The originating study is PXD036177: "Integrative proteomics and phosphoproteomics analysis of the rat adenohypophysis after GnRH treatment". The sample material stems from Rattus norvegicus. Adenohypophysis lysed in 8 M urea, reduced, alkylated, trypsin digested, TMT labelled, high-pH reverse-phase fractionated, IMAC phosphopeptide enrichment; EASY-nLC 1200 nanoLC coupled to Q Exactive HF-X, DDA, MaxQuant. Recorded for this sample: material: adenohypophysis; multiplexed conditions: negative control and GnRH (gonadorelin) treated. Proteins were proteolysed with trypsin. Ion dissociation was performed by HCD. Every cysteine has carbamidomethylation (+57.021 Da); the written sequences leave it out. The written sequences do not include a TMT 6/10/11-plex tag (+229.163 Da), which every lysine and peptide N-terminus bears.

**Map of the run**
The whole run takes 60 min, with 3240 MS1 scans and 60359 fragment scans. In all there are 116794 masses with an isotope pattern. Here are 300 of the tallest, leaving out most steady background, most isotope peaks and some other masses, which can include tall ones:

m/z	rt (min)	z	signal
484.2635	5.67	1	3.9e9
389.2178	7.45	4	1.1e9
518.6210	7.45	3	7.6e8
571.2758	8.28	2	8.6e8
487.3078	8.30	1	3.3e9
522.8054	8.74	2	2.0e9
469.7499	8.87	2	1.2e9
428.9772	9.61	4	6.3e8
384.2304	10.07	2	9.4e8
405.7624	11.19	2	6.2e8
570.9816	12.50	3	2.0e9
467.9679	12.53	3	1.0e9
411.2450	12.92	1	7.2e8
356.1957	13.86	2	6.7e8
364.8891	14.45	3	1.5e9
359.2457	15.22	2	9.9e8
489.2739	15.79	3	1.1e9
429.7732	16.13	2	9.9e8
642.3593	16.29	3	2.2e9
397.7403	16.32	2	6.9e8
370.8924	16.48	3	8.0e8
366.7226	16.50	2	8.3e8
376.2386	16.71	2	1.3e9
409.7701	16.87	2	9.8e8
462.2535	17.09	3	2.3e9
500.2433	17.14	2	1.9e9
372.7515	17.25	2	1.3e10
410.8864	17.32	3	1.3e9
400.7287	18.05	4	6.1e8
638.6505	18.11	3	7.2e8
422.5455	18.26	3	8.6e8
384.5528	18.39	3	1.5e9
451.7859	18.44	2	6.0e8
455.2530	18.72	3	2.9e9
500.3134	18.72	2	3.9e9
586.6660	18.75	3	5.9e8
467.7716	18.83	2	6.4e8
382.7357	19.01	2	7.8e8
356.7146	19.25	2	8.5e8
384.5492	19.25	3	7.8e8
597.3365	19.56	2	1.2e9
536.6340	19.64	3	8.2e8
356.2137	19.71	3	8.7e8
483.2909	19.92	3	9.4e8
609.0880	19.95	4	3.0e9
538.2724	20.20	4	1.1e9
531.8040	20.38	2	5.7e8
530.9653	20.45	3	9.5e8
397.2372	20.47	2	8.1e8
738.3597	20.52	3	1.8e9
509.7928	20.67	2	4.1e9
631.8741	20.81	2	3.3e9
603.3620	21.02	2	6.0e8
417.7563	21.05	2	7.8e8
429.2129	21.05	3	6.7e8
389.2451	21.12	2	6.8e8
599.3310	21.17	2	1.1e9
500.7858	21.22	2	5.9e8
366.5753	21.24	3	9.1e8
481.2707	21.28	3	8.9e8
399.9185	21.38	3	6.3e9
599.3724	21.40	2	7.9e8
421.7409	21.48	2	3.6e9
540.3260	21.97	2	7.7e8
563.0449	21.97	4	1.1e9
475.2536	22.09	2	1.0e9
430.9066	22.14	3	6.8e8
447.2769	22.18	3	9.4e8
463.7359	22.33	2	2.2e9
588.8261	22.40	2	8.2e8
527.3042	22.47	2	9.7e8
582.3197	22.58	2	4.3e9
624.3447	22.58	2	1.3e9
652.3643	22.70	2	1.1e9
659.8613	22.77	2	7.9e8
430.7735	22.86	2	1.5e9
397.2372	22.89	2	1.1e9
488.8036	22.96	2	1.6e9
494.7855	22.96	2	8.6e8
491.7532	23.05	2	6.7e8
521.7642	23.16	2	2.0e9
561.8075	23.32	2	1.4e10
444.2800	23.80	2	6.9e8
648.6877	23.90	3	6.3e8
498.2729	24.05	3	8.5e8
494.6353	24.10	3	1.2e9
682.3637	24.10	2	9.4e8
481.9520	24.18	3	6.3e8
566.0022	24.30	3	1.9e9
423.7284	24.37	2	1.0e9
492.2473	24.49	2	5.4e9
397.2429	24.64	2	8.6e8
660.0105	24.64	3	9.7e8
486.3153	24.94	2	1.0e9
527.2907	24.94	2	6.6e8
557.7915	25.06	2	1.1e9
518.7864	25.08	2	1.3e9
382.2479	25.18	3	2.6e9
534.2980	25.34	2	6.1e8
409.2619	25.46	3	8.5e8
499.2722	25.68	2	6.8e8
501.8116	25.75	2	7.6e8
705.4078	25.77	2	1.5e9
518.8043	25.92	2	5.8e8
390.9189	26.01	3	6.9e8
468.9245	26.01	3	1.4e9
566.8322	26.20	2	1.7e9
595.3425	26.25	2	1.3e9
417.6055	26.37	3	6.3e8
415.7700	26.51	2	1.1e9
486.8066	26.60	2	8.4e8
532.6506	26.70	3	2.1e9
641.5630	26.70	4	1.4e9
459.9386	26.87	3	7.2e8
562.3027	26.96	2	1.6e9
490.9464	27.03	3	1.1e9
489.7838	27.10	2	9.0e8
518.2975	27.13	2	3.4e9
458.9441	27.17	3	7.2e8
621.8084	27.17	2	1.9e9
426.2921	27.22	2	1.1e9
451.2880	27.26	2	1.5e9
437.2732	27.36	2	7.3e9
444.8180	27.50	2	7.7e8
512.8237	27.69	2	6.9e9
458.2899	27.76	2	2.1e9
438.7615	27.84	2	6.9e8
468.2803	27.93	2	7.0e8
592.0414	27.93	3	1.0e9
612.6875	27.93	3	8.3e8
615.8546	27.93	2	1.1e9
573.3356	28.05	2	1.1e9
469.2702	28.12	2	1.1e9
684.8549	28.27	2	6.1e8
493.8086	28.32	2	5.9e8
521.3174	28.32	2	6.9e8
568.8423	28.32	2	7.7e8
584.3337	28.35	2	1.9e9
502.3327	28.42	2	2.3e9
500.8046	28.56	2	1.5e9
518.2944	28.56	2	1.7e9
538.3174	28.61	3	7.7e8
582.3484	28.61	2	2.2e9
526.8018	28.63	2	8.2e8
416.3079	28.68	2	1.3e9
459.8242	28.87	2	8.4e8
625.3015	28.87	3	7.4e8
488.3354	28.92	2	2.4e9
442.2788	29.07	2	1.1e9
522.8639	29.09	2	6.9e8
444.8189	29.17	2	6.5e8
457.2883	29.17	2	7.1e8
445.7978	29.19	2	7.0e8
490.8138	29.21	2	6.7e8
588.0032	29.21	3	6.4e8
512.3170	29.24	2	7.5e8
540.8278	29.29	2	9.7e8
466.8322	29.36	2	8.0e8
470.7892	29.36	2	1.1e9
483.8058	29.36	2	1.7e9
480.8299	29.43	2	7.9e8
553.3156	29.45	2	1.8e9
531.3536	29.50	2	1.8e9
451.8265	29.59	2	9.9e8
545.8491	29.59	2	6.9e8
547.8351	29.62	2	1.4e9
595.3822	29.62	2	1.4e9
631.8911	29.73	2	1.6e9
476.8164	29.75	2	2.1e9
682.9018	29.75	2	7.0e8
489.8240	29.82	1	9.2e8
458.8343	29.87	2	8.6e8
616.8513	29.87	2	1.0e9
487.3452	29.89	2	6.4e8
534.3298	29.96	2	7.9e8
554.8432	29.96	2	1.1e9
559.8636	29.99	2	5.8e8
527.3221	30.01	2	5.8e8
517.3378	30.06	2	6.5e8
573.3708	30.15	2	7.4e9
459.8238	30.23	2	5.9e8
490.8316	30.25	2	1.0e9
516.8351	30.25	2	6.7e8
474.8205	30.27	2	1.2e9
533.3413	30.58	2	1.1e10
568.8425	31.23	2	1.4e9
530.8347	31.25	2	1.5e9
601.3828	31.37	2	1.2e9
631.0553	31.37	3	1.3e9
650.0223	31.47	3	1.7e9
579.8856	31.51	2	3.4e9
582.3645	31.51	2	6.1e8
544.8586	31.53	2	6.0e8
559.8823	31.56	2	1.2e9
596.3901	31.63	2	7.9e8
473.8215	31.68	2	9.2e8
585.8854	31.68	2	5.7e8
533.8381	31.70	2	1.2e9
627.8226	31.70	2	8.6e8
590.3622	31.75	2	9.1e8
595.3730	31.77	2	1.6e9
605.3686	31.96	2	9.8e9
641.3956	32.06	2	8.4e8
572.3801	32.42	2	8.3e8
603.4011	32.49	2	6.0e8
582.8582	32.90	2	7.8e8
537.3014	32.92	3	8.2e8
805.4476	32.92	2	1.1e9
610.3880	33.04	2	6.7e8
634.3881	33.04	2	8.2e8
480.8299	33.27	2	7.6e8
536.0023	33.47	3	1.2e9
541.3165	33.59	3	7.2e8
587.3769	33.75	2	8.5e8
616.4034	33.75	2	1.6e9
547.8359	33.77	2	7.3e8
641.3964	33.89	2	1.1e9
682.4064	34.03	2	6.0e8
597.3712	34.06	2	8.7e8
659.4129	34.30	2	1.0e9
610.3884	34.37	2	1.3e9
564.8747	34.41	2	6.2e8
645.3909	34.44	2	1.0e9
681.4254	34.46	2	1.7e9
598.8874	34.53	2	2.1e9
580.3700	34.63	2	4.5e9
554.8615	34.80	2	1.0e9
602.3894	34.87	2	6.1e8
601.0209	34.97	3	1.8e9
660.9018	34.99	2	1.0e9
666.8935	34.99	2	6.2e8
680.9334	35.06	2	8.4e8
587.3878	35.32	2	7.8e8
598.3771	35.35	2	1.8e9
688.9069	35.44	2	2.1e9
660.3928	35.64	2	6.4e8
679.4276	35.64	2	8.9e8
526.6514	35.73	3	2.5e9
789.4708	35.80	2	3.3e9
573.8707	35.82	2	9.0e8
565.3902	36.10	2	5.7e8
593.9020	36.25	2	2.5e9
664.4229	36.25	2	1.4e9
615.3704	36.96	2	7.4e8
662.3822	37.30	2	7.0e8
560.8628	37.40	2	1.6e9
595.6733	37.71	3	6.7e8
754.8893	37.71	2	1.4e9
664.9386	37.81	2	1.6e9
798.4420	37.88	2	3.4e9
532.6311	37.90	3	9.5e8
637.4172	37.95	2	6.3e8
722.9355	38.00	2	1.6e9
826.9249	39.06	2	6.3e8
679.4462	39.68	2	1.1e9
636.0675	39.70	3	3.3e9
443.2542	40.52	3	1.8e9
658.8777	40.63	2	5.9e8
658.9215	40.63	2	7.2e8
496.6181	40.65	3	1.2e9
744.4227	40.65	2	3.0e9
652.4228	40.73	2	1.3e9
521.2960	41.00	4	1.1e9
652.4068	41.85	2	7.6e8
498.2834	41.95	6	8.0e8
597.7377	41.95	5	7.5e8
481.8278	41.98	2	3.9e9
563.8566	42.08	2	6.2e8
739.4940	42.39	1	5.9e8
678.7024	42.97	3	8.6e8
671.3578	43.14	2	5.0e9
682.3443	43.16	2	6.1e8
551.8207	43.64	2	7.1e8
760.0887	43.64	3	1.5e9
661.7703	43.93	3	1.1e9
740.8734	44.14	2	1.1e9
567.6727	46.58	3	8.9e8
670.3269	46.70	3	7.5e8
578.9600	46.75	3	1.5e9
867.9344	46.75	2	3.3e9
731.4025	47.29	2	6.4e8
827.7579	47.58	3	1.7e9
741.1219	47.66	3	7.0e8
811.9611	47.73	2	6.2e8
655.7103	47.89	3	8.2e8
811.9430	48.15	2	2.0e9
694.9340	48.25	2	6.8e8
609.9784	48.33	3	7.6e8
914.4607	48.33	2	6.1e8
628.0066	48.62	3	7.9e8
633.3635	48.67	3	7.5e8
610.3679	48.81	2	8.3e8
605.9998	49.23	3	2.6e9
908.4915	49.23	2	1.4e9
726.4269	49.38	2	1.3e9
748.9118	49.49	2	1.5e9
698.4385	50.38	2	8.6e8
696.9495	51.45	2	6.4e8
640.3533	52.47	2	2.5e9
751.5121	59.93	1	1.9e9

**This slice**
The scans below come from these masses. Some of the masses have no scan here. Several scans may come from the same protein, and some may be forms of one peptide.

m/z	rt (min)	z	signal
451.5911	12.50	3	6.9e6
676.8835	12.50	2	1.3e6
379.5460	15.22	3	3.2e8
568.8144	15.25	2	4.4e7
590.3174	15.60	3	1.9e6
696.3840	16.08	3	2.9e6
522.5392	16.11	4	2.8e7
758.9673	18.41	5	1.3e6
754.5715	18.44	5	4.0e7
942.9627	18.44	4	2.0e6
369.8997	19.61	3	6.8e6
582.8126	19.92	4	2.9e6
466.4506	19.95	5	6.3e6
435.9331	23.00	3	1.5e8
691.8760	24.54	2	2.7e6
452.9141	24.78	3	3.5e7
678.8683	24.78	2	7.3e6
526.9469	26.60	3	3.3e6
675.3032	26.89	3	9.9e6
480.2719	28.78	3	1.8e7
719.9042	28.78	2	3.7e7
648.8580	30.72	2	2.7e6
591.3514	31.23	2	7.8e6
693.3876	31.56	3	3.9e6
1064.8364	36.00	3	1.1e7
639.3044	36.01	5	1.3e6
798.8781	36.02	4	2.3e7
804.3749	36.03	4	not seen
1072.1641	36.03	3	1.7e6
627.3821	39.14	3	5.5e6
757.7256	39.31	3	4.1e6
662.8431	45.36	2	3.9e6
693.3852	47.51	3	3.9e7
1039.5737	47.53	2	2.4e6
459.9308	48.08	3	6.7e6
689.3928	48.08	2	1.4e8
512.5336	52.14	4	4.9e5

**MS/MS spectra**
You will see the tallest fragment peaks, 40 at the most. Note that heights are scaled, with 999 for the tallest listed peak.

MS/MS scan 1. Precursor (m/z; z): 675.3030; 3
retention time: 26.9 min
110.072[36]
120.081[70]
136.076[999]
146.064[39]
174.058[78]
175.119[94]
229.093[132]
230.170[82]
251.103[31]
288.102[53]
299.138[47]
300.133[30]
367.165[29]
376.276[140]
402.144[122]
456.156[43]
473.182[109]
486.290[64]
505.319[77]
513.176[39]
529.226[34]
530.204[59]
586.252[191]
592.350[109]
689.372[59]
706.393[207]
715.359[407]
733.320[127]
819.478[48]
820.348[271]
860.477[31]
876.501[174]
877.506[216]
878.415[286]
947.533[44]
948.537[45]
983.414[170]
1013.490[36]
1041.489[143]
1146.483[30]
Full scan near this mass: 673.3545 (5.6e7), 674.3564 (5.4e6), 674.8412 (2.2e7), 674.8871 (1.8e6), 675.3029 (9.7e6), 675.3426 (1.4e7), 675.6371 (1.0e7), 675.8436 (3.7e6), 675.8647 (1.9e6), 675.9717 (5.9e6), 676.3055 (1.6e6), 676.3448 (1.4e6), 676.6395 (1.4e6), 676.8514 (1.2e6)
Identified fragments: 175.119 = y1 +R | 529.226 = y4 +GCH | 586.252 = y5 +G | 733.320 = y6 +F | 367.165 = y6(2+) | 820.348 = y7 +S | 983.414 = y8 +Y | 1146.483 = y9 +Y | 486.290 = b3 +GAQ | 715.359 = b6 +GGD | 878.415 = b7 +Y | 1041.489 = b8 +Y | 1013.490 = a8 | 251.103 = int(YS) | 110.072 = imm(H) | 120.081 = imm(F) | 136.076 = imm(Y) | 230.170 = cleaved tag
Putative peptide: GAQGGDYYYSFGGCHR
Probability: 0.99

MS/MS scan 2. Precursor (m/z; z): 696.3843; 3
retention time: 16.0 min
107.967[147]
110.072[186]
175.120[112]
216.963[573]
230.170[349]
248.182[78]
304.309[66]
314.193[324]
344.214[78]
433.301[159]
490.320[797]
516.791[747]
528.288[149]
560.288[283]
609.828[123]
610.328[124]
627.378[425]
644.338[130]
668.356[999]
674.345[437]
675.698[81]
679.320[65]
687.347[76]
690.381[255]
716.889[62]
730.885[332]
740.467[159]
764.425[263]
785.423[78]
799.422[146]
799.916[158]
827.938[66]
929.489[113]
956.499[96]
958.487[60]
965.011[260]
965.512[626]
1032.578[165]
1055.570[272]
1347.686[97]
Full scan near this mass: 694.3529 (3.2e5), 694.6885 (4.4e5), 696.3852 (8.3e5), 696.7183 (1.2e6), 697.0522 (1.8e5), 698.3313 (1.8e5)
Identified fragments: 433.301 = y2 +GK | 490.320 = y3 +G | 627.378 = y4 +H | 314.193 = y4(2+) | 740.467 = y5 +L | 1055.570 = y8 +GEE | 528.288 = y8(2+) | 764.425 = y10(2+) +KN[+0.9840] | 344.214 = b1 +N | 560.288 = b3 +TD | 1032.578 = b5 +KN[+0.9840] | 516.791 = b5(2+) | 609.828 = b7(2+) +GE | 1347.686 = b8 +E | 674.345 = b8(2+) | 730.885 = b9(2+) +L | 799.422 = b10(2+) +H | 827.938 = b11(2+) +G | 690.381 = p-H2O(3+) | 110.072 = imm(H) | 230.170 = cleaved tag | 610.328 = b7(2+) isotope
Putative peptide: NTDKN[+0.9840]GEELHGGK
Probability: 0.99

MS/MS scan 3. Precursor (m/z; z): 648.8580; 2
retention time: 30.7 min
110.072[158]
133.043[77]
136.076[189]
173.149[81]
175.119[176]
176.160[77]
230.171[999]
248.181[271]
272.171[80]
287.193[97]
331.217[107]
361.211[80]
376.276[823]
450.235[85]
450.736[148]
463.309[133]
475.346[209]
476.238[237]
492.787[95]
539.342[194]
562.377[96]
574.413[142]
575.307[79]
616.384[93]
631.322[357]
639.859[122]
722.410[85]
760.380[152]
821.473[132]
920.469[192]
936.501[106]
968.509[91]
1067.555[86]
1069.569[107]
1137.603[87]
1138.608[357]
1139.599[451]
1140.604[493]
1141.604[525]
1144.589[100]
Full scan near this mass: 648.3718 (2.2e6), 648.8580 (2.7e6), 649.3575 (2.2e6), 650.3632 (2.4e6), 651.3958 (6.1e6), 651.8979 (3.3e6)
Identified fragments: 376.276 = y1 +K | 463.309 = y2 +S | 562.377 = y3 +V | 722.410 = y4 +C | 821.473 = y5 +V | 936.501 = y6 +N[+0.9840] | 361.211 = b1 +M | 476.238 = b2 +N[+0.9840] | 575.307 = b3 +V | 639.859 = p-H2O(2+) | 133.043 = imm(C(cam)) | 230.171 = cleaved tag
Putative peptide: MN[+0.9840]VCVSK
Probability: 0.99

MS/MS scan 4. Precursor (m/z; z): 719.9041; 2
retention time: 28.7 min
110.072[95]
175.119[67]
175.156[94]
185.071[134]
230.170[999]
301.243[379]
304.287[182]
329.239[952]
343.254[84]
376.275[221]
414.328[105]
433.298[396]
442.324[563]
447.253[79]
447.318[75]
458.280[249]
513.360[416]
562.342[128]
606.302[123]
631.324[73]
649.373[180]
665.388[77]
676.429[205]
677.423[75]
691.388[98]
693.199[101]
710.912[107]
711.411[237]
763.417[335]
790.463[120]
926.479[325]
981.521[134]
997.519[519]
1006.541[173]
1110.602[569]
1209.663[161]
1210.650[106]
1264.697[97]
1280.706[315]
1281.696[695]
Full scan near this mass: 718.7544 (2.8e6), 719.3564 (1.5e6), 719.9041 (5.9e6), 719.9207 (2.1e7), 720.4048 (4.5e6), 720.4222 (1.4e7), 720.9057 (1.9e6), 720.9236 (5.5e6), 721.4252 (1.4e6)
Identified fragments: 376.275 = y1 +K | 665.388 = y4 +SMA | 981.521 = y8 | 343.254 = b1 +L | 458.280 = b2 +D | 230.170 = cleaved tag
Putative peptide: LDSASASMAK
Probability: 0.90
Probable co-eluting peptide: VIAYNSEGK, 2+, precursor 719.92. Ions: 433.298 = y2 | 442.324 = b2 | 513.360 = b3 | 562.342 = y3 | 649.373 = y4 | 763.417 = y5 | 790.463 = b5 | 926.479 = y6 | 997.519 = y7 | 1006.541 = b7 | 1110.602 = y8

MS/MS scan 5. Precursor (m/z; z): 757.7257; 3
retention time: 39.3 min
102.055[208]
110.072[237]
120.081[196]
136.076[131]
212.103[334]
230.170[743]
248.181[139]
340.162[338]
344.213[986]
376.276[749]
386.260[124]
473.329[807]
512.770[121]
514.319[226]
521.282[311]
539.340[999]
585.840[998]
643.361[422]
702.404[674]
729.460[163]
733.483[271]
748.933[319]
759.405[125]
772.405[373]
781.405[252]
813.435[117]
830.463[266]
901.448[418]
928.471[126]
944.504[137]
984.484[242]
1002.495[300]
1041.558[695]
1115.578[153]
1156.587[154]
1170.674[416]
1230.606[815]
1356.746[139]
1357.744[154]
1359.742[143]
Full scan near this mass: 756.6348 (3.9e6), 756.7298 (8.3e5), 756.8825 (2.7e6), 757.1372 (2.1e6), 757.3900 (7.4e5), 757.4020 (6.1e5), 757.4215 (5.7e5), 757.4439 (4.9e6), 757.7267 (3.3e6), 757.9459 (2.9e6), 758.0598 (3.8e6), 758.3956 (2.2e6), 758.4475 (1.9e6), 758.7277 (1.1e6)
Identified fragments: 376.276 = y1 +K | 539.340 = y2 +Y | 702.404 = y3 +Y | 830.463 = y4 +Q | 944.504 = y5 +N | 1041.558 = y6 +P | 521.282 = y6(2+) | 1156.587 = y7 +D | 386.260 = b2 +GV | 514.319 = b4 +GA | 643.361 = b5 +E | 772.405 = b6 +E | 901.448 = b7 +E | 1002.495 = b8 +T | 1115.578 = b9 +L | 1230.606 = b10 +D | 813.435 = y4-NH3 | 512.770 = y6-NH3(2+) | 984.484 = b8-H2O | 212.103 = int(PN) | 340.162 = int(PNQ) | 102.055 = imm(E) | 136.076 = imm(Y) | 230.170 = cleaved tag
Putative peptide: GVGAEEETLDPNQYYK
Probability: 0.99

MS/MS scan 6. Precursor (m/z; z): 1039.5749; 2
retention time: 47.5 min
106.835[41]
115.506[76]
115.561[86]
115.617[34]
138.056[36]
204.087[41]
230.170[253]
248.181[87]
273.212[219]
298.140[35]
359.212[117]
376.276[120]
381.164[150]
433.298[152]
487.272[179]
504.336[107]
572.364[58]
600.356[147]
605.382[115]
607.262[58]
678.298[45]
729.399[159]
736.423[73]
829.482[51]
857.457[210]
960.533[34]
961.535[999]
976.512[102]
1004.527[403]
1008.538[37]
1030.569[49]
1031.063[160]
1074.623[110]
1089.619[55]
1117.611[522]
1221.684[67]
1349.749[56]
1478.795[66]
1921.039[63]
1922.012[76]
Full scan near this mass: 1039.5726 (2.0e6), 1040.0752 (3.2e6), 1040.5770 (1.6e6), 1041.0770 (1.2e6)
Identified fragments: 376.276 = y1 +K | 433.298 = y2 +G | 504.336 = y3 +A | 605.382 = y4 +T | 736.423 = y5 +M | 961.535 = y7 +PQ | 1074.623 = y8 +I | 1221.684 = y9 +F | 1349.749 = y10 +Q | 1478.795 = y11 +E | 359.212 = b1 +E | 487.272 = b2 +Q | 600.356 = b3 +I | 729.399 = b4 +E | 857.457 = b5 +Q | 1004.527 = b6 +F | 1117.611 = b7 +I | 572.364 = a3 | 1089.619 = a7 | 1030.569 = p-H2O(2+) | 1031.063 = p-NH3(2+) | 230.170 = cleaved tag
Putative peptide: EQIEQFIPQMTAGK
Probability: 0.99

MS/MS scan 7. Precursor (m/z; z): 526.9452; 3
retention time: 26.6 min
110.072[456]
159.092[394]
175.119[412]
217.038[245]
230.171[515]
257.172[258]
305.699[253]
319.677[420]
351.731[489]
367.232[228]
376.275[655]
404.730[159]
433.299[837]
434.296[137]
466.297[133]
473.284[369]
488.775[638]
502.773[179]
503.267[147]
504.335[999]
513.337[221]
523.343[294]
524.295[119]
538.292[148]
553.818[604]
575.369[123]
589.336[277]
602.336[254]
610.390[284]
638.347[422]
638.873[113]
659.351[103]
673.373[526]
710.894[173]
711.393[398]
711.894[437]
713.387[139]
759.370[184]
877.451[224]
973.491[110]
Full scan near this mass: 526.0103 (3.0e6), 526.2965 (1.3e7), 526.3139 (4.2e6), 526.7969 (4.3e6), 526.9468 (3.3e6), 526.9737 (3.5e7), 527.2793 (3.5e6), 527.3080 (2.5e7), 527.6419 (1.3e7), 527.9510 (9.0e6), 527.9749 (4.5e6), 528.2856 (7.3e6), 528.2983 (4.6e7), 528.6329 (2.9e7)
Identified fragments: 376.275 = y1 +K | 433.299 = y2 +G | 110.072 = imm(H) | 230.171 = cleaved tag
Putative peptide: EMPHMQYGK
Probability: 0.20
Also possible: ELM[+15.9949]DSREIGAGR (confidence 0.05)
Different peptides fit this precursor.

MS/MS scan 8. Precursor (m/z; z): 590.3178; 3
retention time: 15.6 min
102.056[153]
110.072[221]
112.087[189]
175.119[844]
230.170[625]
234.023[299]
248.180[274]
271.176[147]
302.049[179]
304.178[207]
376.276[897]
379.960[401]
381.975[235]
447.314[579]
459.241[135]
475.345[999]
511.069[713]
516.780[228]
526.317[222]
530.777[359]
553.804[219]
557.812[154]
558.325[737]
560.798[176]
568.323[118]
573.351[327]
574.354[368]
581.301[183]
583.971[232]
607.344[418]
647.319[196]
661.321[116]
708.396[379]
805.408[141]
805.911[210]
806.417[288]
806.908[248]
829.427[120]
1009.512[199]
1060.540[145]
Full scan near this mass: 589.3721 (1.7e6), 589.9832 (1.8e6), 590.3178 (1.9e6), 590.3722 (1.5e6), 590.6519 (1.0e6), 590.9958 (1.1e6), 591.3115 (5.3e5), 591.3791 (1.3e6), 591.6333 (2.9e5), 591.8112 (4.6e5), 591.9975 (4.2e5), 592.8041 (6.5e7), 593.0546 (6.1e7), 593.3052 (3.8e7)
Identified fragments: 376.276 = y1 +K | 447.314 = y2 +A | 607.344 = y3 +C | 304.178 = y3(2+) | 708.396 = y4 +T | 1060.540 = b7 | 530.777 = b7(2+) | 581.301 = b8(2+) +T | 661.321 = b9(2+) +C | 102.056 = imm(E) | 112.087 = imm(R-NH3) | 230.170 = cleaved tag
Putative peptide: RIEESSETCAK at M+1
Probability: 0.65

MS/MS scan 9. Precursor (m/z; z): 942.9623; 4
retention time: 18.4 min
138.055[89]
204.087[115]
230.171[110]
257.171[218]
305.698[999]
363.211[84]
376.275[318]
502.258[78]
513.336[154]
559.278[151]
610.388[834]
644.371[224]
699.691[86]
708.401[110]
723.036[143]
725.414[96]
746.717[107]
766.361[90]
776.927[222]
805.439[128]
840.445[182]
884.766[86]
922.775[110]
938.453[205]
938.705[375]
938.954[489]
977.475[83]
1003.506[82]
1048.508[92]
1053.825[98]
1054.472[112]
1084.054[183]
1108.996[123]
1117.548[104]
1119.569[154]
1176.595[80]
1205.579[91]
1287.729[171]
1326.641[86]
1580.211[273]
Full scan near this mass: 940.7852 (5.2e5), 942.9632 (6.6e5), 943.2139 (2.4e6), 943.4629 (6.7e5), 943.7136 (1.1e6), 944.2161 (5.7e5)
Identified fragments: 376.275 = y1 +K | 513.336 = y2 +H | 257.171 = y2(2+) | 610.388 = y3 +P | 305.698 = y3(2+) | 725.414 = y4 +D | 363.211 = y4(2+) | 840.445 = y5 +D | 1003.506 = y6 +Y | 502.258 = y6(2+) | 1117.548 = y7 +N | 559.278 = y7(2+) | 766.361 = y13(2+) | 1108.996 = y24(2+) | 1287.729 = b8 | 644.371 = b8(2+) | 708.401 = b9(2+) +Q | 776.927 = b10(2+) +H | 805.439 = b11(2+) +G | 1084.054 = b20(2+) | 723.036 = b20(3+) | 1119.569 = b21(2+) +A | 746.717 = b21(3+) | 1176.595 = b23(2+) +GG | 1326.641 = b27(2+) | 884.766 = b27(3+) | 922.775 = b28(3+) +N | 1580.211 = b31(2+) +YDD | 1053.825 = b31(3+) | 938.453 = p-H2O(4+) | 938.705 = p-NH3(4+) | 230.171 = cleaved tag | 938.954 = p-NH3(4+) isotope
Putative peptide: LKTENAGDQHGGGGGGGSGAAGGGGGENYDDPHK
Probability: 0.90

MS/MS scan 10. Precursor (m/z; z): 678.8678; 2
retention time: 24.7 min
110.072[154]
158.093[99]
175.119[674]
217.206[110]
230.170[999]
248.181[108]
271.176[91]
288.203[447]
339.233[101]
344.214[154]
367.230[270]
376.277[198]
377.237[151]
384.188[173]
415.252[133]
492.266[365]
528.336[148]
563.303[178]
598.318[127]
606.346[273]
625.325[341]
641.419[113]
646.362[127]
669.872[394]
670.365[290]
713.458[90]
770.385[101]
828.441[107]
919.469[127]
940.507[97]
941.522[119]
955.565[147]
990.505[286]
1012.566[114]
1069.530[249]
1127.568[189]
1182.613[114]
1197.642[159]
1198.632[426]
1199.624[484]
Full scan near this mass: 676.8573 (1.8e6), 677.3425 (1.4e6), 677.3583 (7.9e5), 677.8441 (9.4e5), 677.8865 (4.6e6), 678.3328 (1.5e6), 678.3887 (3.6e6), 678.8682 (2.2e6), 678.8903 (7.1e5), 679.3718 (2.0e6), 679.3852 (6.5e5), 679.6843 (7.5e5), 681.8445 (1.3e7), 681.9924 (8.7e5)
Identified fragments: 175.119 = y1 +R | 288.203 = y2 +L | 919.469 = y8 | 990.505 = y9 +A | 367.230 = b1 +H | 770.385 = b5 | 1069.530 = b8 +LGE | 1182.613 = b9 +L | 158.093 = y1-NH3 | 271.176 = y2-NH3 | 339.233 = a1 | 110.072 = imm(H) | 230.170 = cleaved tag
Putative peptide: HASNMLGELR
Probability: 0.99

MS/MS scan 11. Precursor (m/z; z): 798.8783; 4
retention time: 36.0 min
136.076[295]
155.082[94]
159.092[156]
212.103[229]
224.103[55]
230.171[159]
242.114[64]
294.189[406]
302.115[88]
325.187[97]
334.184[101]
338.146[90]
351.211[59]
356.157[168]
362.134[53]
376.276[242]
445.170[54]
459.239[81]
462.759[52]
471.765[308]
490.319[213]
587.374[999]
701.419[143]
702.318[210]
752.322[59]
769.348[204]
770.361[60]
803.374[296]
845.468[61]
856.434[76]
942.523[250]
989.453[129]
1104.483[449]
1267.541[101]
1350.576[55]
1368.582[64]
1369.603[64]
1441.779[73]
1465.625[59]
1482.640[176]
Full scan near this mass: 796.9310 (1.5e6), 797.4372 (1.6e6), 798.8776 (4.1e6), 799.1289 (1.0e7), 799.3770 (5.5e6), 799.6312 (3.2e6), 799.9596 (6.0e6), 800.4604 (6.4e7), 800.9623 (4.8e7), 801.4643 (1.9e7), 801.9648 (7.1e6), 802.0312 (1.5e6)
Identified fragments: 376.276 = y1 +K | 490.319 = y2 +N | 587.374 = y3 +P | 294.189 = y3(2+) | 701.419 = y4 +N | 351.211 = y4(2+) | 845.468 = y6 +GS | 942.523 = y7 +P | 471.765 = y7(2+) | 459.239 = b2 +ND | 803.374 = b5 +QDT | 989.453 = b6 +W | 1104.483 = b7 +D | 1267.541 = b8 +Y | 1368.582 = b9 +T | 1482.640 = b10 +N | 462.759 = y7-H2O(2+) | 1350.576 = b9-H2O | 155.082 = int(PG) | 212.103 = int(NP) | 224.103 = int(PGS-H2O) | 242.114 = int(PGS) | 302.115 = int(WD) | 325.187 = int(PNL) | 356.157 = int(PGSN) | 136.076 = imm(Y) | 159.092 = imm(W) | 230.171 = cleaved tag
Putative peptide: NDQDTWDYTNPNLSGQGDPGSNPNK
Probability: 0.99

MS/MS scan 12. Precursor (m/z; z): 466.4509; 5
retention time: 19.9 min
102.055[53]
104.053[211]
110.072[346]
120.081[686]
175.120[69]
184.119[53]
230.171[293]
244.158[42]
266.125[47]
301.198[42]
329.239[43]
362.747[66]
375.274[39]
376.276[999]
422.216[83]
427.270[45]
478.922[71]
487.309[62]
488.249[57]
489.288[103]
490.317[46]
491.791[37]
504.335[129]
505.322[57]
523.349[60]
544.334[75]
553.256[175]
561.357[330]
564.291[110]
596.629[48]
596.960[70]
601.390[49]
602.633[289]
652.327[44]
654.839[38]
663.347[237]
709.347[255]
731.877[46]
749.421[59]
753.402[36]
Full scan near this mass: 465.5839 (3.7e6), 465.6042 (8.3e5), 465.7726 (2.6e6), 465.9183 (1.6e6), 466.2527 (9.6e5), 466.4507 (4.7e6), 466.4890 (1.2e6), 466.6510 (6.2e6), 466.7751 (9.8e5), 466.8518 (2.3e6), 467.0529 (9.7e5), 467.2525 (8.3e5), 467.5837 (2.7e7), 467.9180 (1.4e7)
Identified fragments: 376.276 = y1 +K | 523.349 = y2 +F | 753.402 = y4 +DD | 184.119 = b1(2+) +H | 362.747 = b2(2+) +K | 427.270 = b3(2+) +E | 491.791 = b4(2+) +E | 663.347 = b7(2+) +NND | 731.877 = b8(2+) +H | 488.249 = b8(3+) | 564.291 = b10(3+) +LD | 602.633 = b11(3+) +D | 654.839 = b7-NH3(2+) | 487.309 = int(KE) | 102.055 = imm(E) | 110.072 = imm(H) | 120.081 = imm(F) | 230.171 = cleaved tag
Putative peptide: HKEENNDHLDDFK
Probability: 0.99

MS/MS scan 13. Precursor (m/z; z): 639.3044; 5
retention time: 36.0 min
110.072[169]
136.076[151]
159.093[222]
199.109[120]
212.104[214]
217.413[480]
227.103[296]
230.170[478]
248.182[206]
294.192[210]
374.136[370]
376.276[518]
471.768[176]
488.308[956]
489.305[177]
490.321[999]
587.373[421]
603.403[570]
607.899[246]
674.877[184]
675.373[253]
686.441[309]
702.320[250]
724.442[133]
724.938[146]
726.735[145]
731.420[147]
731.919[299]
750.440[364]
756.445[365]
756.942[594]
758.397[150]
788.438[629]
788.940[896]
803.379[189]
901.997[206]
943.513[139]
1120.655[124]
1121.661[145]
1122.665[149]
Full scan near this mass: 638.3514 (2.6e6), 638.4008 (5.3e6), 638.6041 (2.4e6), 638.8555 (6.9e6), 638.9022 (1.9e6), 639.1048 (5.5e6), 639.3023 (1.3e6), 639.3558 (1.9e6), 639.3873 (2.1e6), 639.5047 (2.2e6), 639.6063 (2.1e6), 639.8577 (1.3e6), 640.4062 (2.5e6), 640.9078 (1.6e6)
The same neutral mass as scan 11, in a different charge state and at about the same time. The peaks in common include scan 11's b5, y1, y2, y3, y3(2+) and y7(2+).
Identified fragments: 376.276 = y1 +K | 490.321 = y2 +N | 587.373 = y3 +P | 294.192 = y3(2+) | 788.438 = y5 +SN | 471.768 = y7(2+) +PG | 702.320 = b4 | 803.379 = b5 +T | 136.076 = imm(Y) | 159.093 = imm(W) | 230.170 = cleaved tag
Putative peptide: NDQDTWDYTNPNLSGQGDPGSNPNK
Probability: 0.90

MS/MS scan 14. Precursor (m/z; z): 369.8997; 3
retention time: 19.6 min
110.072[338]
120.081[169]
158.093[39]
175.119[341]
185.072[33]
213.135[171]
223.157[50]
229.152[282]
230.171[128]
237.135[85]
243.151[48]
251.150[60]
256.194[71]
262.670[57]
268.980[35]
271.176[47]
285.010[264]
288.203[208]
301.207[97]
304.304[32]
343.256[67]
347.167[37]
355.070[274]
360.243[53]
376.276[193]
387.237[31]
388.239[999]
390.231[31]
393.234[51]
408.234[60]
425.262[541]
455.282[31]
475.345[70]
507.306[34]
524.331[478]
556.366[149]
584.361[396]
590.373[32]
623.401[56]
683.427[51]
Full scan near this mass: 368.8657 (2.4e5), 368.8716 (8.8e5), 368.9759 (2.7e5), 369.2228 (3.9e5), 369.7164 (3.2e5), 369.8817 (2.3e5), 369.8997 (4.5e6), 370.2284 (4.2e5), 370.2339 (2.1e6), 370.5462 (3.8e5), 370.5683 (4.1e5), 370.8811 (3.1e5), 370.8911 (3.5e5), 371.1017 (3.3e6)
Identified fragments: 175.119 = y1 +R | 288.203 = y2 +I | 425.262 = y3 +H | 213.135 = y3(2+) | 524.331 = y4 +V | 262.670 = y4(2+) | 623.401 = y5 +V | 301.207 = b1 +A | 388.239 = b2 +S | 584.361 = b4 +PV | 683.427 = b5 +V | 158.093 = y1-NH3 | 271.176 = y2-NH3 | 408.234 = y3-NH3 | 507.306 = y4-NH3 | 360.243 = a2 | 556.366 = a4 | 223.157 = int(HI-CO) | 237.135 = int(VH) | 251.150 = int(HI) | 110.072 = imm(H) | 230.171 = cleaved tag
Putative peptide: ASPVVHIR
Probability: 0.99

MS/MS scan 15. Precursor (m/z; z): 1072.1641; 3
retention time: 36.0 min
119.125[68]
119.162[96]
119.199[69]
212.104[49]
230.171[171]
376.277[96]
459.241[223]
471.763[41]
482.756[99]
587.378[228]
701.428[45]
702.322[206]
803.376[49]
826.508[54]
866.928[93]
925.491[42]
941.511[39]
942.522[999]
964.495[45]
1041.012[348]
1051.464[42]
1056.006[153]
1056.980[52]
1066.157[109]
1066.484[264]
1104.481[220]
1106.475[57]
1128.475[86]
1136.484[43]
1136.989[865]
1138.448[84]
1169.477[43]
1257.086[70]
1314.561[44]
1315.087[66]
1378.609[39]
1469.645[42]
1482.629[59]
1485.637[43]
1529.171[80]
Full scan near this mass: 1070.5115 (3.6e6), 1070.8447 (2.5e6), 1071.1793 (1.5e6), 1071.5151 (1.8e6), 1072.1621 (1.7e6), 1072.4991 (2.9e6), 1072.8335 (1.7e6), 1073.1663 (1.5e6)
Identified fragments: 376.277 = y1 +K | 587.378 = y3 +PN | 942.522 = y7 | 471.763 = y7(2+) | 866.928 = y15(2+) | 1056.006 = y18(2+) +YTN | 1257.086 = y21(2+) +TWD | 1378.609 = y23(2+) +QD | 459.241 = b2 +ND | 702.322 = b4 +QD | 803.376 = b5 +T | 1104.481 = b7 +WD | 1482.629 = b10 +YTN | 925.491 = y7-NH3 | 1066.157 = p-H2O(3+) | 1066.484 = p-NH3(3+) | 212.104 = int(NP) | 230.171 = cleaved tag
Putative peptide: NDQDTWDYTNPNLSGQGDPGSNPNK, carrying a sodium ion in place of a proton (+21.982 Da) at an undetermined site
Probability: 0.40

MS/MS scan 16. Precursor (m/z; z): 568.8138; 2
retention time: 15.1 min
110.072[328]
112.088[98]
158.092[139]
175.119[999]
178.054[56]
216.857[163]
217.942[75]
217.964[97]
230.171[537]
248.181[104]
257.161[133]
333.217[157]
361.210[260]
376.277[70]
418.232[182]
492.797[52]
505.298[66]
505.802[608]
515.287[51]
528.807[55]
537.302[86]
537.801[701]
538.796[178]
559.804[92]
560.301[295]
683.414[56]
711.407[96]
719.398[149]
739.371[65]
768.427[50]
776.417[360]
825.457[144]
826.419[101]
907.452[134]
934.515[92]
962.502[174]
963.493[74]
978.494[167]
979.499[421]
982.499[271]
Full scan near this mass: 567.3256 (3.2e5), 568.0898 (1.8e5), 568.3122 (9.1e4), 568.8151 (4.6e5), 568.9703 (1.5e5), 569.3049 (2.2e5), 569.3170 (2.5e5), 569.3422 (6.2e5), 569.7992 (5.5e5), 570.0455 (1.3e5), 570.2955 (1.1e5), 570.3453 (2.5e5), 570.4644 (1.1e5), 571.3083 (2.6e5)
Identified fragments: 175.119 = y1 +R | 719.398 = y7 | 776.417 = y8 +G | 361.210 = b1 +M | 418.232 = b2 +G | 515.287 = b3 +P | 711.407 = b5 +PV | 768.427 = b6 +G | 825.457 = b7 +G | 962.502 = b8 +H | 158.092 = y1-NH3 | 333.217 = a1 | 683.414 = a5 | 934.515 = a8 | 559.804 = p-H2O(2+) | 560.301 = p-NH3(2+) | 110.072 = imm(H) | 112.088 = imm(R-NH3) | 230.171 = cleaved tag
Putative peptide: MGPPVGGHR
Probability: 0.99

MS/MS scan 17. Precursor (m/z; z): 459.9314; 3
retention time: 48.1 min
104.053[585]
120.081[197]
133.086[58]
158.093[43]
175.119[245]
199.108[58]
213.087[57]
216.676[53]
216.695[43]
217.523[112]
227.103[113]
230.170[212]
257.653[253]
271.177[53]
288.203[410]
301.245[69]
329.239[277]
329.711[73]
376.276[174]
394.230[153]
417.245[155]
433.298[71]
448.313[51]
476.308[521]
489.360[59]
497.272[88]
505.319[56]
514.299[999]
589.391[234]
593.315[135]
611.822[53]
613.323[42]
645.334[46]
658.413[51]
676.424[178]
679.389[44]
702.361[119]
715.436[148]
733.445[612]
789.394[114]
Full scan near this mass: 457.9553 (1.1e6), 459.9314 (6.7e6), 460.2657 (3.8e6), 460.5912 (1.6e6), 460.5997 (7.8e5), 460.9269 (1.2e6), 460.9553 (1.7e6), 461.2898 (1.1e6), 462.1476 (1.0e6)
Identified fragments: 175.119 = y1 +R | 288.203 = y2 +L | 417.245 = y3 +E | 514.299 = y4 +P | 257.653 = y4(2+) | 645.334 = y5 +M | 702.361 = y6 +G | 789.394 = y7 +S | 329.239 = b1 +V | 476.308 = b2 +F | 589.391 = b3 +L | 676.424 = b4 +S | 733.445 = b5 +G | 158.093 = y1-NH3 | 271.177 = y2-NH3 | 497.272 = y4-NH3 | 658.413 = b4-H2O | 715.436 = b5-H2O | 301.245 = a1 | 448.313 = a2 | 199.108 = int(PE-CO) | 227.103 = int(PE) | 104.053 = imm(M) | 120.081 = imm(F) | 230.170 = cleaved tag
Putative peptide: VFLSGMPELR
Probability: 0.99

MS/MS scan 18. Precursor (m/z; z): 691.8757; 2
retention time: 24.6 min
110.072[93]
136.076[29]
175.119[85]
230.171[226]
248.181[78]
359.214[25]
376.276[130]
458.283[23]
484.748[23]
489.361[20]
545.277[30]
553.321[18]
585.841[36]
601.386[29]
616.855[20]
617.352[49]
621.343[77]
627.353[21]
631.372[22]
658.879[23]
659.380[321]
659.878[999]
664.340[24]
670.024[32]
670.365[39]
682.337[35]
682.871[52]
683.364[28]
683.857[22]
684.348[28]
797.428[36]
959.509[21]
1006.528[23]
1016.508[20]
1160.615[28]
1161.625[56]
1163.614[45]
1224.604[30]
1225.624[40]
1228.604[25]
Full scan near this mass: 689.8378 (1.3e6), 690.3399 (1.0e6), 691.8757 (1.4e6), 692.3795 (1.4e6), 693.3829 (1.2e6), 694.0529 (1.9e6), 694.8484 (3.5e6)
Identified fragments: 376.276 = y1 +K | 489.361 = y2 +I | 1006.528 = y6 | 659.878 = p-CH4SO(2+) | 682.871 = p-H2O(2+) | 683.364 = p-NH3(2+) | 230.171 = cleaved tag
Putative peptide: M[+15.9949]QEEMIK
Probability: 0.75
Also possible: MQEEM[+15.9949]IK (confidence 0.15)
These differ only in where the modification sits.

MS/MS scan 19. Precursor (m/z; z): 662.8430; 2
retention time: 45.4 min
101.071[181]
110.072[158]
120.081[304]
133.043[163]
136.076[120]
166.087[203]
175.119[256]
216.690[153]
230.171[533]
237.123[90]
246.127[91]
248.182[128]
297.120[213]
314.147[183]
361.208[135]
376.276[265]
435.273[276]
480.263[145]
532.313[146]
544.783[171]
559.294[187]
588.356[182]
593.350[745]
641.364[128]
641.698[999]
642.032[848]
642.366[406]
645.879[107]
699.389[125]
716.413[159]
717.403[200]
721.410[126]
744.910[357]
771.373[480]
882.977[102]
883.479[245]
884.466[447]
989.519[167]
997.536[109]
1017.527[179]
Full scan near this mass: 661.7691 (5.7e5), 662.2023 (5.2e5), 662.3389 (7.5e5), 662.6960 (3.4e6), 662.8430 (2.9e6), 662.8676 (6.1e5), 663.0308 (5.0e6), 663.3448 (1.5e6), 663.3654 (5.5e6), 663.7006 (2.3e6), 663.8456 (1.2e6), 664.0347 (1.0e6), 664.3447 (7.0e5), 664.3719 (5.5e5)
Identified fragments: no ion series assigned
Putative peptide: no confident match

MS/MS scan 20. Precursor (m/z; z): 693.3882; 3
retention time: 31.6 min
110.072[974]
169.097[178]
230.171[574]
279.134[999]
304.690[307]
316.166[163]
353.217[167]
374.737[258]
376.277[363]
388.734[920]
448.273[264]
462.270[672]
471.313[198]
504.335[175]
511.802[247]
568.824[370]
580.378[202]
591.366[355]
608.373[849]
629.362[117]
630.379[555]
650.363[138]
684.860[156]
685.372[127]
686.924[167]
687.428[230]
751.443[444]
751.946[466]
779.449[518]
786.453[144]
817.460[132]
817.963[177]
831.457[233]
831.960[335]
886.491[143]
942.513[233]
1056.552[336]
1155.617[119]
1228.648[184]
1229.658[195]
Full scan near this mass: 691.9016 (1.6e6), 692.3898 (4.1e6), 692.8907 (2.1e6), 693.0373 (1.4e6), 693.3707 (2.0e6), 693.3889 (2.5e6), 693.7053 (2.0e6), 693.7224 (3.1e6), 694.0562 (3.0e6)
Identified fragments: 376.277 = y1 +K | 504.335 = y2 +Q | 591.366 = y3 +S | 779.449 = y5 +ST | 942.513 = y6 +Y | 1056.552 = y7 +N | 1155.617 = y8 +V | 471.313 = b3 +IAG | 608.373 = b4 +H | 304.690 = b4(2+) | 353.217 = b5(2+) +P | 388.734 = b6(2+) +A | 462.270 = b7(2+) +F | 511.802 = b8(2+) +V | 568.824 = b9(2+) +N | 650.363 = b10(2+) +Y | 580.378 = a4 | 169.097 = int(PA) | 316.166 = int(PAF) | 110.072 = imm(H) | 230.171 = cleaved tag
Putative peptide: IAGHPAFVNYSTSQK
Probability: 0.99

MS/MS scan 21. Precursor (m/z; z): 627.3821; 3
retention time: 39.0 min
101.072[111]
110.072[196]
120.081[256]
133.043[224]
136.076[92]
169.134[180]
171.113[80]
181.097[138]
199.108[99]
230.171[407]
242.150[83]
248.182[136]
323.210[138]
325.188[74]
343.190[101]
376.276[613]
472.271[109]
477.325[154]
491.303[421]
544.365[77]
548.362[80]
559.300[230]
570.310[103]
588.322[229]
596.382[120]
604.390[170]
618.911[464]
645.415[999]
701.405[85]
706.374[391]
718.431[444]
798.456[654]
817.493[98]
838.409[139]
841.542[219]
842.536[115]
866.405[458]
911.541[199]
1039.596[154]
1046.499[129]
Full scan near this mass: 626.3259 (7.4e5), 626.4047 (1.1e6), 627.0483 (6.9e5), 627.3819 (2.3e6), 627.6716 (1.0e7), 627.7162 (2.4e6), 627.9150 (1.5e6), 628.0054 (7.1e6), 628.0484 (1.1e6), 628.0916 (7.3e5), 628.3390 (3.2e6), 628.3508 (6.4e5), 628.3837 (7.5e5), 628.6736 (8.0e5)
Identified fragments: 376.276 = y1 +K | 477.325 = y2 +T | 548.362 = y3 +A | 645.415 = y4 +P | 323.210 = y4(2+) | 841.542 = y6 +PV | 588.322 = b4 | 798.456 = b6 +PI | 911.541 = b7 +I | 1039.596 = b8 +Q | 570.310 = b4-H2O | 325.188 = int(QPV) | 101.072 = imm(Q) | 230.171 = cleaved tag
Putative peptide: AEASPIIQPVPATK
Probability: 0.99
Probable co-eluting peptide: NQSFCPTVNLDK, 3+, precursor 627.67. Ions: 472.271 = b2 | 491.303 = y2 | 604.390 = y3 | 706.374 = b4 | 718.431 = y4 | 866.405 = b5

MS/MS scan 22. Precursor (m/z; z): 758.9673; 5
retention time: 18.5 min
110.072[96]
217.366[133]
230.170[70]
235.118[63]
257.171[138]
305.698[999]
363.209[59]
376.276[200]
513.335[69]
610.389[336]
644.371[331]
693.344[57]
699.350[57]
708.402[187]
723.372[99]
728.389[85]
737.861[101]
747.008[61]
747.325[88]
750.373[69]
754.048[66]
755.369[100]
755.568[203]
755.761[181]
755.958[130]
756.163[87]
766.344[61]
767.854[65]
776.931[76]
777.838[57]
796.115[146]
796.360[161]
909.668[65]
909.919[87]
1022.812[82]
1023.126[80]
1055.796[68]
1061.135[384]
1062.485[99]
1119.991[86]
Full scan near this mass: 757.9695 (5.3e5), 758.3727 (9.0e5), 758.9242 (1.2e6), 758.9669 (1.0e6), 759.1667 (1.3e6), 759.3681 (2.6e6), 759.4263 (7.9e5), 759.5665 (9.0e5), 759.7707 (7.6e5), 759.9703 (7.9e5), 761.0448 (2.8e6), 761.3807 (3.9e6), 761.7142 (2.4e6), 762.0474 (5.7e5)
Identified fragments: no ion series assigned
Putative peptide: not identified

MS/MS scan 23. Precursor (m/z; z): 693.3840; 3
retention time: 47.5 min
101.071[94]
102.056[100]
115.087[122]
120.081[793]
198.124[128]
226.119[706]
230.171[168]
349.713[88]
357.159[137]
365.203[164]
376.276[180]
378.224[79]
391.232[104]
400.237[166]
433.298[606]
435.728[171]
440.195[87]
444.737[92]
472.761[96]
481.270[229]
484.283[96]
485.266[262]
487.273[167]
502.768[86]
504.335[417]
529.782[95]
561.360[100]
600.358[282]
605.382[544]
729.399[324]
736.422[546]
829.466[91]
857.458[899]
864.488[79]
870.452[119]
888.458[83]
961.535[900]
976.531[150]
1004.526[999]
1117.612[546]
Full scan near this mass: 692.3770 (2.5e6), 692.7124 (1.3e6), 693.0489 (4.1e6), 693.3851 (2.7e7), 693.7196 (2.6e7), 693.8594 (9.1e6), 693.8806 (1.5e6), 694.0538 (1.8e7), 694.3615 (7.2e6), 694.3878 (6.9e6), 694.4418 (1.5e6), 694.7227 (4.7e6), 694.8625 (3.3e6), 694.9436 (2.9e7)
The same neutral mass as scan 6, at another charge and at about the same time. Shared peaks include scan 6's b6, b7, y1, y2, y3, y4, y5 and y7.
Identified fragments: 376.276 = y1 +K | 433.298 = y2 +G | 504.335 = y3 +A | 605.382 = y4 +T | 736.422 = y5 +M | 864.488 = y6 +Q | 961.535 = y7 +P | 481.270 = y7(2+) | 487.273 = b2 +EQ | 600.358 = b3 +I | 729.399 = b4 +E | 857.458 = b5 +Q | 1004.526 = b6 +F | 1117.612 = b7 +I | 472.761 = y7-NH3(2+) | 829.466 = a5 | 976.531 = a6 | 198.124 = int(PQ-CO) | 226.119 = int(PQ) | 357.159 = int(PQM) | 101.071 = imm(Q) | 102.056 = imm(E) | 120.081 = imm(F) | 230.171 = cleaved tag
Putative peptide: EQIEQFIPQMTAGK
Probability: 0.99

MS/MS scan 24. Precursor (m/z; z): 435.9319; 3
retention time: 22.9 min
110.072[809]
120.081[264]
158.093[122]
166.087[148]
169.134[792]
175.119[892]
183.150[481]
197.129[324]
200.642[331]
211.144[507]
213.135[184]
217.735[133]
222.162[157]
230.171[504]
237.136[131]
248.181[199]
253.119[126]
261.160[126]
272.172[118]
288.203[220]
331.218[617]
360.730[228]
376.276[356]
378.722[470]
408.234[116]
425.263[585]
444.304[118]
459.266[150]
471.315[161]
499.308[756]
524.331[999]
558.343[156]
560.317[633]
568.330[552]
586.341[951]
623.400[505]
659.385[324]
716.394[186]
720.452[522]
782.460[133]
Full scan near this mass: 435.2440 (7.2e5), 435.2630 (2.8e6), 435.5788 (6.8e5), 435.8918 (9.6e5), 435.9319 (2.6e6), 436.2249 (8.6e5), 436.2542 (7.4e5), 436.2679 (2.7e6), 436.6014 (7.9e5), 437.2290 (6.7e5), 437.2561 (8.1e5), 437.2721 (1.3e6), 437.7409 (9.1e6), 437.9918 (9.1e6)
Relative to scan 14, the neutral mass is about 198.10 Da heavier. Recurring here: scan 14's y1, y2, y3, y3(2+), y4 and y5. Moved by the same mass: scan 14's b1 to 499.308 (b3 here), b2 to 586.341 (b4 here), b4 to 782.460 (b6 here).
Identified fragments: 175.119 = y1 +R | 288.203 = y2 +I | 425.263 = y3 +H | 213.135 = y3(2+) | 524.331 = y4 +V | 623.400 = y5 +V | 720.452 = y6 +P | 360.730 = y6(2+) | 331.218 = b1 +T | 499.308 = b3 +PA | 586.341 = b4 +S | 782.460 = b6 +PV | 158.093 = y1-NH3 | 408.234 = y3-NH3 | 568.330 = b4-H2O | 471.315 = a3 | 558.343 = a4 | 169.134 = int(PV-CO) | 197.129 = int(PV) | 237.136 = int(VH) | 110.072 = imm(H) | 230.171 = cleaved tag
Putative peptide: TPASPVVHIR
Probability: 0.99

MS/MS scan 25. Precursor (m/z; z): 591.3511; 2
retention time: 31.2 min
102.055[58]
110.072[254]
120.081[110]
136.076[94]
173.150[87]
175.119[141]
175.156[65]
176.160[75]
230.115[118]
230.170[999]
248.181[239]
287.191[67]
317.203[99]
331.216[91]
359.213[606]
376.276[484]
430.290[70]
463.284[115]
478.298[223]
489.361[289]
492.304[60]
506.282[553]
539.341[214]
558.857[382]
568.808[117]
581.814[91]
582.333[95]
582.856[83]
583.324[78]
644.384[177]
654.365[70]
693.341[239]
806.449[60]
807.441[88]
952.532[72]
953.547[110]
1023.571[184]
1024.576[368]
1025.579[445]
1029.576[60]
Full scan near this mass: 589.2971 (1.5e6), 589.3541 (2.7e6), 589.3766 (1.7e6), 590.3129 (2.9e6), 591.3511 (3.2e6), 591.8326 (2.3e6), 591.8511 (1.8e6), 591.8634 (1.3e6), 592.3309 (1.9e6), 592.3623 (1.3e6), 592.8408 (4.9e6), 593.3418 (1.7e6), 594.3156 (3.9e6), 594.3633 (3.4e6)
Identified fragments: 376.276 = y1 +K | 489.361 = y2 +L | 287.191 = b1 +G | 693.341 = b5 | 463.284 = a3 | 120.081 = imm(F) | 230.170 = cleaved tag
Putative peptide: GFGSDLK
Probability: 0.85
Also possible: SSSMALK (confidence 0.05)
Different peptides fit this precursor.

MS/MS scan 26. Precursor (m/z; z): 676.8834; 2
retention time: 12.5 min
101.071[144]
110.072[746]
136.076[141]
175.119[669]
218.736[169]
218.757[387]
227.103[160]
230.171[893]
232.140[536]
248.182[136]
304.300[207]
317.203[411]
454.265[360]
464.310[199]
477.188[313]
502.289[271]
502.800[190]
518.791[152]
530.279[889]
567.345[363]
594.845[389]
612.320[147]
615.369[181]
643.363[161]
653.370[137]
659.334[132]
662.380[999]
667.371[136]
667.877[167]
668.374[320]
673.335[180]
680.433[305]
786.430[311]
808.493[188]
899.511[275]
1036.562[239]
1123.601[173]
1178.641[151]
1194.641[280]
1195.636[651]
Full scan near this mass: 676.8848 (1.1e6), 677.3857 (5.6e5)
Identified fragments: 175.119 = y1 +R | 673.335 = y5 | 786.430 = y6 +L | 899.511 = y7 +L | 1036.562 = y8 +H | 518.791 = y8(2+) | 317.203 = b1 +S | 454.265 = b2 +H | 567.345 = b3 +L | 680.433 = b4 +L | 808.493 = b5 +Q | 1178.641 = b8 +QNQ | 667.877 = p-H2O(2+) | 668.374 = p-NH3(2+) | 101.071 = imm(Q) | 110.072 = imm(H) | 230.171 = cleaved tag
Putative peptide: SHLLQQNQR
Probability: 0.99

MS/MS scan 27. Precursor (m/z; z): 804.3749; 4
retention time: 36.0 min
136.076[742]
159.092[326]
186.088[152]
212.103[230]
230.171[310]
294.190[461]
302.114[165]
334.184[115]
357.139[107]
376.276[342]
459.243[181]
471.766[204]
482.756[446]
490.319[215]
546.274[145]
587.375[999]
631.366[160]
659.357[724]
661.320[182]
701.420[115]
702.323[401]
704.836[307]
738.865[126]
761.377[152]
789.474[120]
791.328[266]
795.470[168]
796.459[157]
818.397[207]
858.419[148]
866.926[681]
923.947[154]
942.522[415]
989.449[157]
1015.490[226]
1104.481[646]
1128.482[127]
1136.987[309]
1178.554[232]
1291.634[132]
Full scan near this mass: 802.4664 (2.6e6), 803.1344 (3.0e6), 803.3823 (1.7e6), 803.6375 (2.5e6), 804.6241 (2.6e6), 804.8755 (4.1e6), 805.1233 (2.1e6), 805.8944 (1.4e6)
Relative to scan 13, this peptide measures about 21.98 Da heavier. Recurring here: scan 13's b4, y1, y2, y3, y3(2+) and y7(2+).
Identified fragments: 376.276 = y1 +K | 490.319 = y2 +N | 587.375 = y3 +P | 294.190 = y3(2+) | 701.420 = y4 +N | 942.522 = y7 +PGS | 471.766 = y7(2+) | 661.320 = y11(2+) | 704.836 = y12(2+) +S | 761.377 = y13(2+) +L | 818.397 = y14(2+) +N | 866.926 = y15(2+) +P | 923.947 = y16(2+) +N | 459.243 = b2 +ND | 702.323 = b4 +QD | 989.449 = b6 +TW | 1104.481 = b7 +D | 858.419 = y15-NH3(2+) | 186.088 = int(GQ) | 212.103 = int(NP) | 302.114 = int(WD) | 136.076 = imm(Y) | 159.092 = imm(W) | 230.171 = cleaved tag
Putative peptide: NDQDTWDYTNPNLSGQGDPGSNPNK plus a sodium ion in place of a proton (+21.982 Da), site not determined
Probability: 0.90

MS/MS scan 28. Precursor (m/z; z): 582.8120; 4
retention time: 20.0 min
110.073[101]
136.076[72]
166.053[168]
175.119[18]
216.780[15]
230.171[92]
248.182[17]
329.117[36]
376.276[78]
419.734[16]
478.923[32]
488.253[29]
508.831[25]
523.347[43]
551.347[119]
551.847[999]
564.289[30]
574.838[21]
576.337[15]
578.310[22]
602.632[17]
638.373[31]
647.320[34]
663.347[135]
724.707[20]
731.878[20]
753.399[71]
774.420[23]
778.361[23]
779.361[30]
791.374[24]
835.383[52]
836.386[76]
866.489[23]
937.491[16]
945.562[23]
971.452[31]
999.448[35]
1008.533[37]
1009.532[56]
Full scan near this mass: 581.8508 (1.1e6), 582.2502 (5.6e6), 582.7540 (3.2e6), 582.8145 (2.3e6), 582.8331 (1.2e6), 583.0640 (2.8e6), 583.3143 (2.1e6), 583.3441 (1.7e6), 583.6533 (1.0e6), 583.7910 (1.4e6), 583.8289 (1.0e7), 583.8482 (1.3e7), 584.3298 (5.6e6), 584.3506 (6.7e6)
Same neutral mass as scan 12, at another charge and at about the same time. Recurring here: that scan's b7(2+), b8(2+), b8(3+), b10(3+), b11(3+), y1, y2 and y4.
Identified fragments: 376.276 = y1 +K | 523.347 = y2 +F | 638.373 = y3 +D | 753.399 = y4 +D | 866.489 = y5 +L | 663.347 = b7(2+) | 731.878 = b8(2+) +H | 488.253 = b8(3+) | 564.289 = b10(3+) +LD | 602.632 = b11(3+) +D | 578.310 = p-H2O(4+) | 110.073 = imm(H) | 230.171 = cleaved tag
Putative peptide: HKEENNDHLDDFK
Probability: 0.99

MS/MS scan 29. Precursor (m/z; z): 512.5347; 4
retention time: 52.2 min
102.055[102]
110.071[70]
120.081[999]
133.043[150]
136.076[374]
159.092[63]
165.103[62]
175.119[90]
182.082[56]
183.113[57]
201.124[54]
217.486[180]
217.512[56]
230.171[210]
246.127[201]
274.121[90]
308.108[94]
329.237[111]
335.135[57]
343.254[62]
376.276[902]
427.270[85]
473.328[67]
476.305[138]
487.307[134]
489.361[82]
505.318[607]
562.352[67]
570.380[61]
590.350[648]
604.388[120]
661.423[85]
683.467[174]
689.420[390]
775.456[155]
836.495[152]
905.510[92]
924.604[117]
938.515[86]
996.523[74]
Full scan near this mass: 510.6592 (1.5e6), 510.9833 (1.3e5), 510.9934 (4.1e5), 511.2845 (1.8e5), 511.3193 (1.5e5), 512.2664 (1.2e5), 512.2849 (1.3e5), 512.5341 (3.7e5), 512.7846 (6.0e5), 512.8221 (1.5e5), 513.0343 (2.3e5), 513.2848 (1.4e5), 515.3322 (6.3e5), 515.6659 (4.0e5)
Identified fragments: 376.276 = y1 +K | 505.318 = y2 +E | 604.388 = y3 +V | 775.456 = y5 +GN | 938.515 = y6 +Y | 329.237 = b1 +V | 476.305 = b2 +F | 590.350 = b3 +N | 689.420 = b4 +V | 836.495 = b5 +F | 996.523 = b6 +C | 487.307 = y2-H2O | 562.352 = a3 | 661.423 = a4 | 246.127 = int(CL-CO) | 274.121 = int(CL) | 308.108 = int(FC) | 335.135 = int(YGN) | 102.055 = imm(E) | 120.081 = imm(F) | 133.043 = imm(C(cam)) | 136.076 = imm(Y) | 230.171 = cleaved tag
Putative peptide: VFNVFCLYGNVEK
Probability: 0.99

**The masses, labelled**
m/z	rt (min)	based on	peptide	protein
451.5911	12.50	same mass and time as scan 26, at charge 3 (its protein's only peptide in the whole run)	SHLLQQNQR	Tsc1 (rests on one peptide)
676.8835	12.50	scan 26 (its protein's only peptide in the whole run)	SHLLQQNQR	Tsc1 (rests on one peptide)
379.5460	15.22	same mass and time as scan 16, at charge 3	MGPPVGGHR	Hnrnpl
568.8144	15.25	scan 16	MGPPVGGHR	Hnrnpl
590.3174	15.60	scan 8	RIEESSETCAK at M+1 (uncertain)	Fer, if the peptide is right
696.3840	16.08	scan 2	NTDKN[+0.9840]GEELHGGK	Vps35
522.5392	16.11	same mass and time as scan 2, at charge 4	NTDKN[+0.9840]GEELHGGK	Vps35
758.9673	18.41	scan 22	not assigned	-
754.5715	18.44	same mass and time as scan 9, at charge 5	LKTENAGDQHGGGGGGGSGAAGGGGGENYDDPHK	Hnrnpl
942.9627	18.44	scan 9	LKTENAGDQHGGGGGGGSGAAGGGGGENYDDPHK	Hnrnpl
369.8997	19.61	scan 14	ASPVVHIR	Hnrnpl
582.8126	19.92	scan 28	HKEENNDHLDDFK	Usp8
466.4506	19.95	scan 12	HKEENNDHLDDFK	Usp8
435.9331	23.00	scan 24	TPASPVVHIR	Hnrnpl
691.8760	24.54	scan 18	M[+15.9949]QEEMIK (site uncertain)	Fer
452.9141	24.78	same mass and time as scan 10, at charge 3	HASNMLGELR	Vps35
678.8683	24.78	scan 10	HASNMLGELR	Vps35
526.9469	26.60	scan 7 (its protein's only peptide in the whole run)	EMPHMQYGK (only a guess)	Col8a1, if the peptide is right (rests on one peptide)
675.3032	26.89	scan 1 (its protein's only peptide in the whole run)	GAQGGDYYYSFGGCHR	Srxn1 (rests on one peptide)
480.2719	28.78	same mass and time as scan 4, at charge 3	LDSASASMAK	Acadl
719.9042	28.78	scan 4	LDSASASMAK	Acadl
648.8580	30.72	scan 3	MN[+0.9840]VCVSK	Hnrnpl
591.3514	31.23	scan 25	GFGSDLK	Fer
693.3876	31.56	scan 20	IAGHPAFVNYSTSQK	Hnrnpl
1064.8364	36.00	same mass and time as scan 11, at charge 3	NDQDTWDYTNPNLSGQGDPGSNPNK	Hnrnpl
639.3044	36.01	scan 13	NDQDTWDYTNPNLSGQGDPGSNPNK	Hnrnpl
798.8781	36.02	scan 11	NDQDTWDYTNPNLSGQGDPGSNPNK	Hnrnpl
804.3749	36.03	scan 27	NDQDTWDYTNPNLSGQGDPGSNPNK, carrying a sodium ion in place of a proton (+21.982 Da) at an undetermined site	Hnrnpl
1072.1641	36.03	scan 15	NDQDTWDYTNPNLSGQGDPGSNPNK plus a sodium ion in place of a proton (+21.982 Da), site not determined (only a guess)	Hnrnpl, if the peptide is right
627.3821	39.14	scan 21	AEASPIIQPVPATK	Usp8
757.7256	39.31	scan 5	GVGAEEETLDPNQYYK	Kars1
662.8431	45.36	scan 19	not assigned	-
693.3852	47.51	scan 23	EQIEQFIPQMTAGK	Acadl
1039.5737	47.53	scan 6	EQIEQFIPQMTAGK	Acadl
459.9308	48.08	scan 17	VFLSGMPELR	Ap1m1 (or a close relative)
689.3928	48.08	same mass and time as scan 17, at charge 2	VFLSGMPELR	Ap1m1 (or a close relative)
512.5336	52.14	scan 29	VFNVFCLYGNVEK	Hnrnpl

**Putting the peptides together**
- Scans 2 and 10: 2 peptides of Vacuolar protein sorting-associated protein 35 (Vps35, A0A8I6AI89). These scans cover residues 45-54 and 682-694 of its 796 residues.
- Scans 3, 9, 11, 13, 14, 16, 20, 24, 27 and 29: 8 peptides of Heterogeneous nuclear ribonucleoprotein L (Hnrnpl, F1LQ48). These scans cover residues 61-104, 161-175, 275-299, 379-387, 433-445 and 483-489 of its 623 residues. Scan 15 may belong here too.
- Scans 4, 6 and 23: 2 peptides of Long-chain specific acyl-CoA dehydrogenase, mitochondrial (Acadl, P15650). These scans cover residues 152-165 and 360-369 of its 430 residues.
- Scans 12, 21 and 28: 2 peptides of Ubiquitin carboxyl-terminal hydrolase 8 (Usp8, D3ZN39). These scans cover residues 389-402 and 856-868 of its 1081 residues.
- Scans 18 and 25: 2 peptides of Tyrosine-protein kinase Fer (Fer, P09760). These scans cover residues 2-8 and 214-220 of its 823 residues. Scan 8 may belong here too.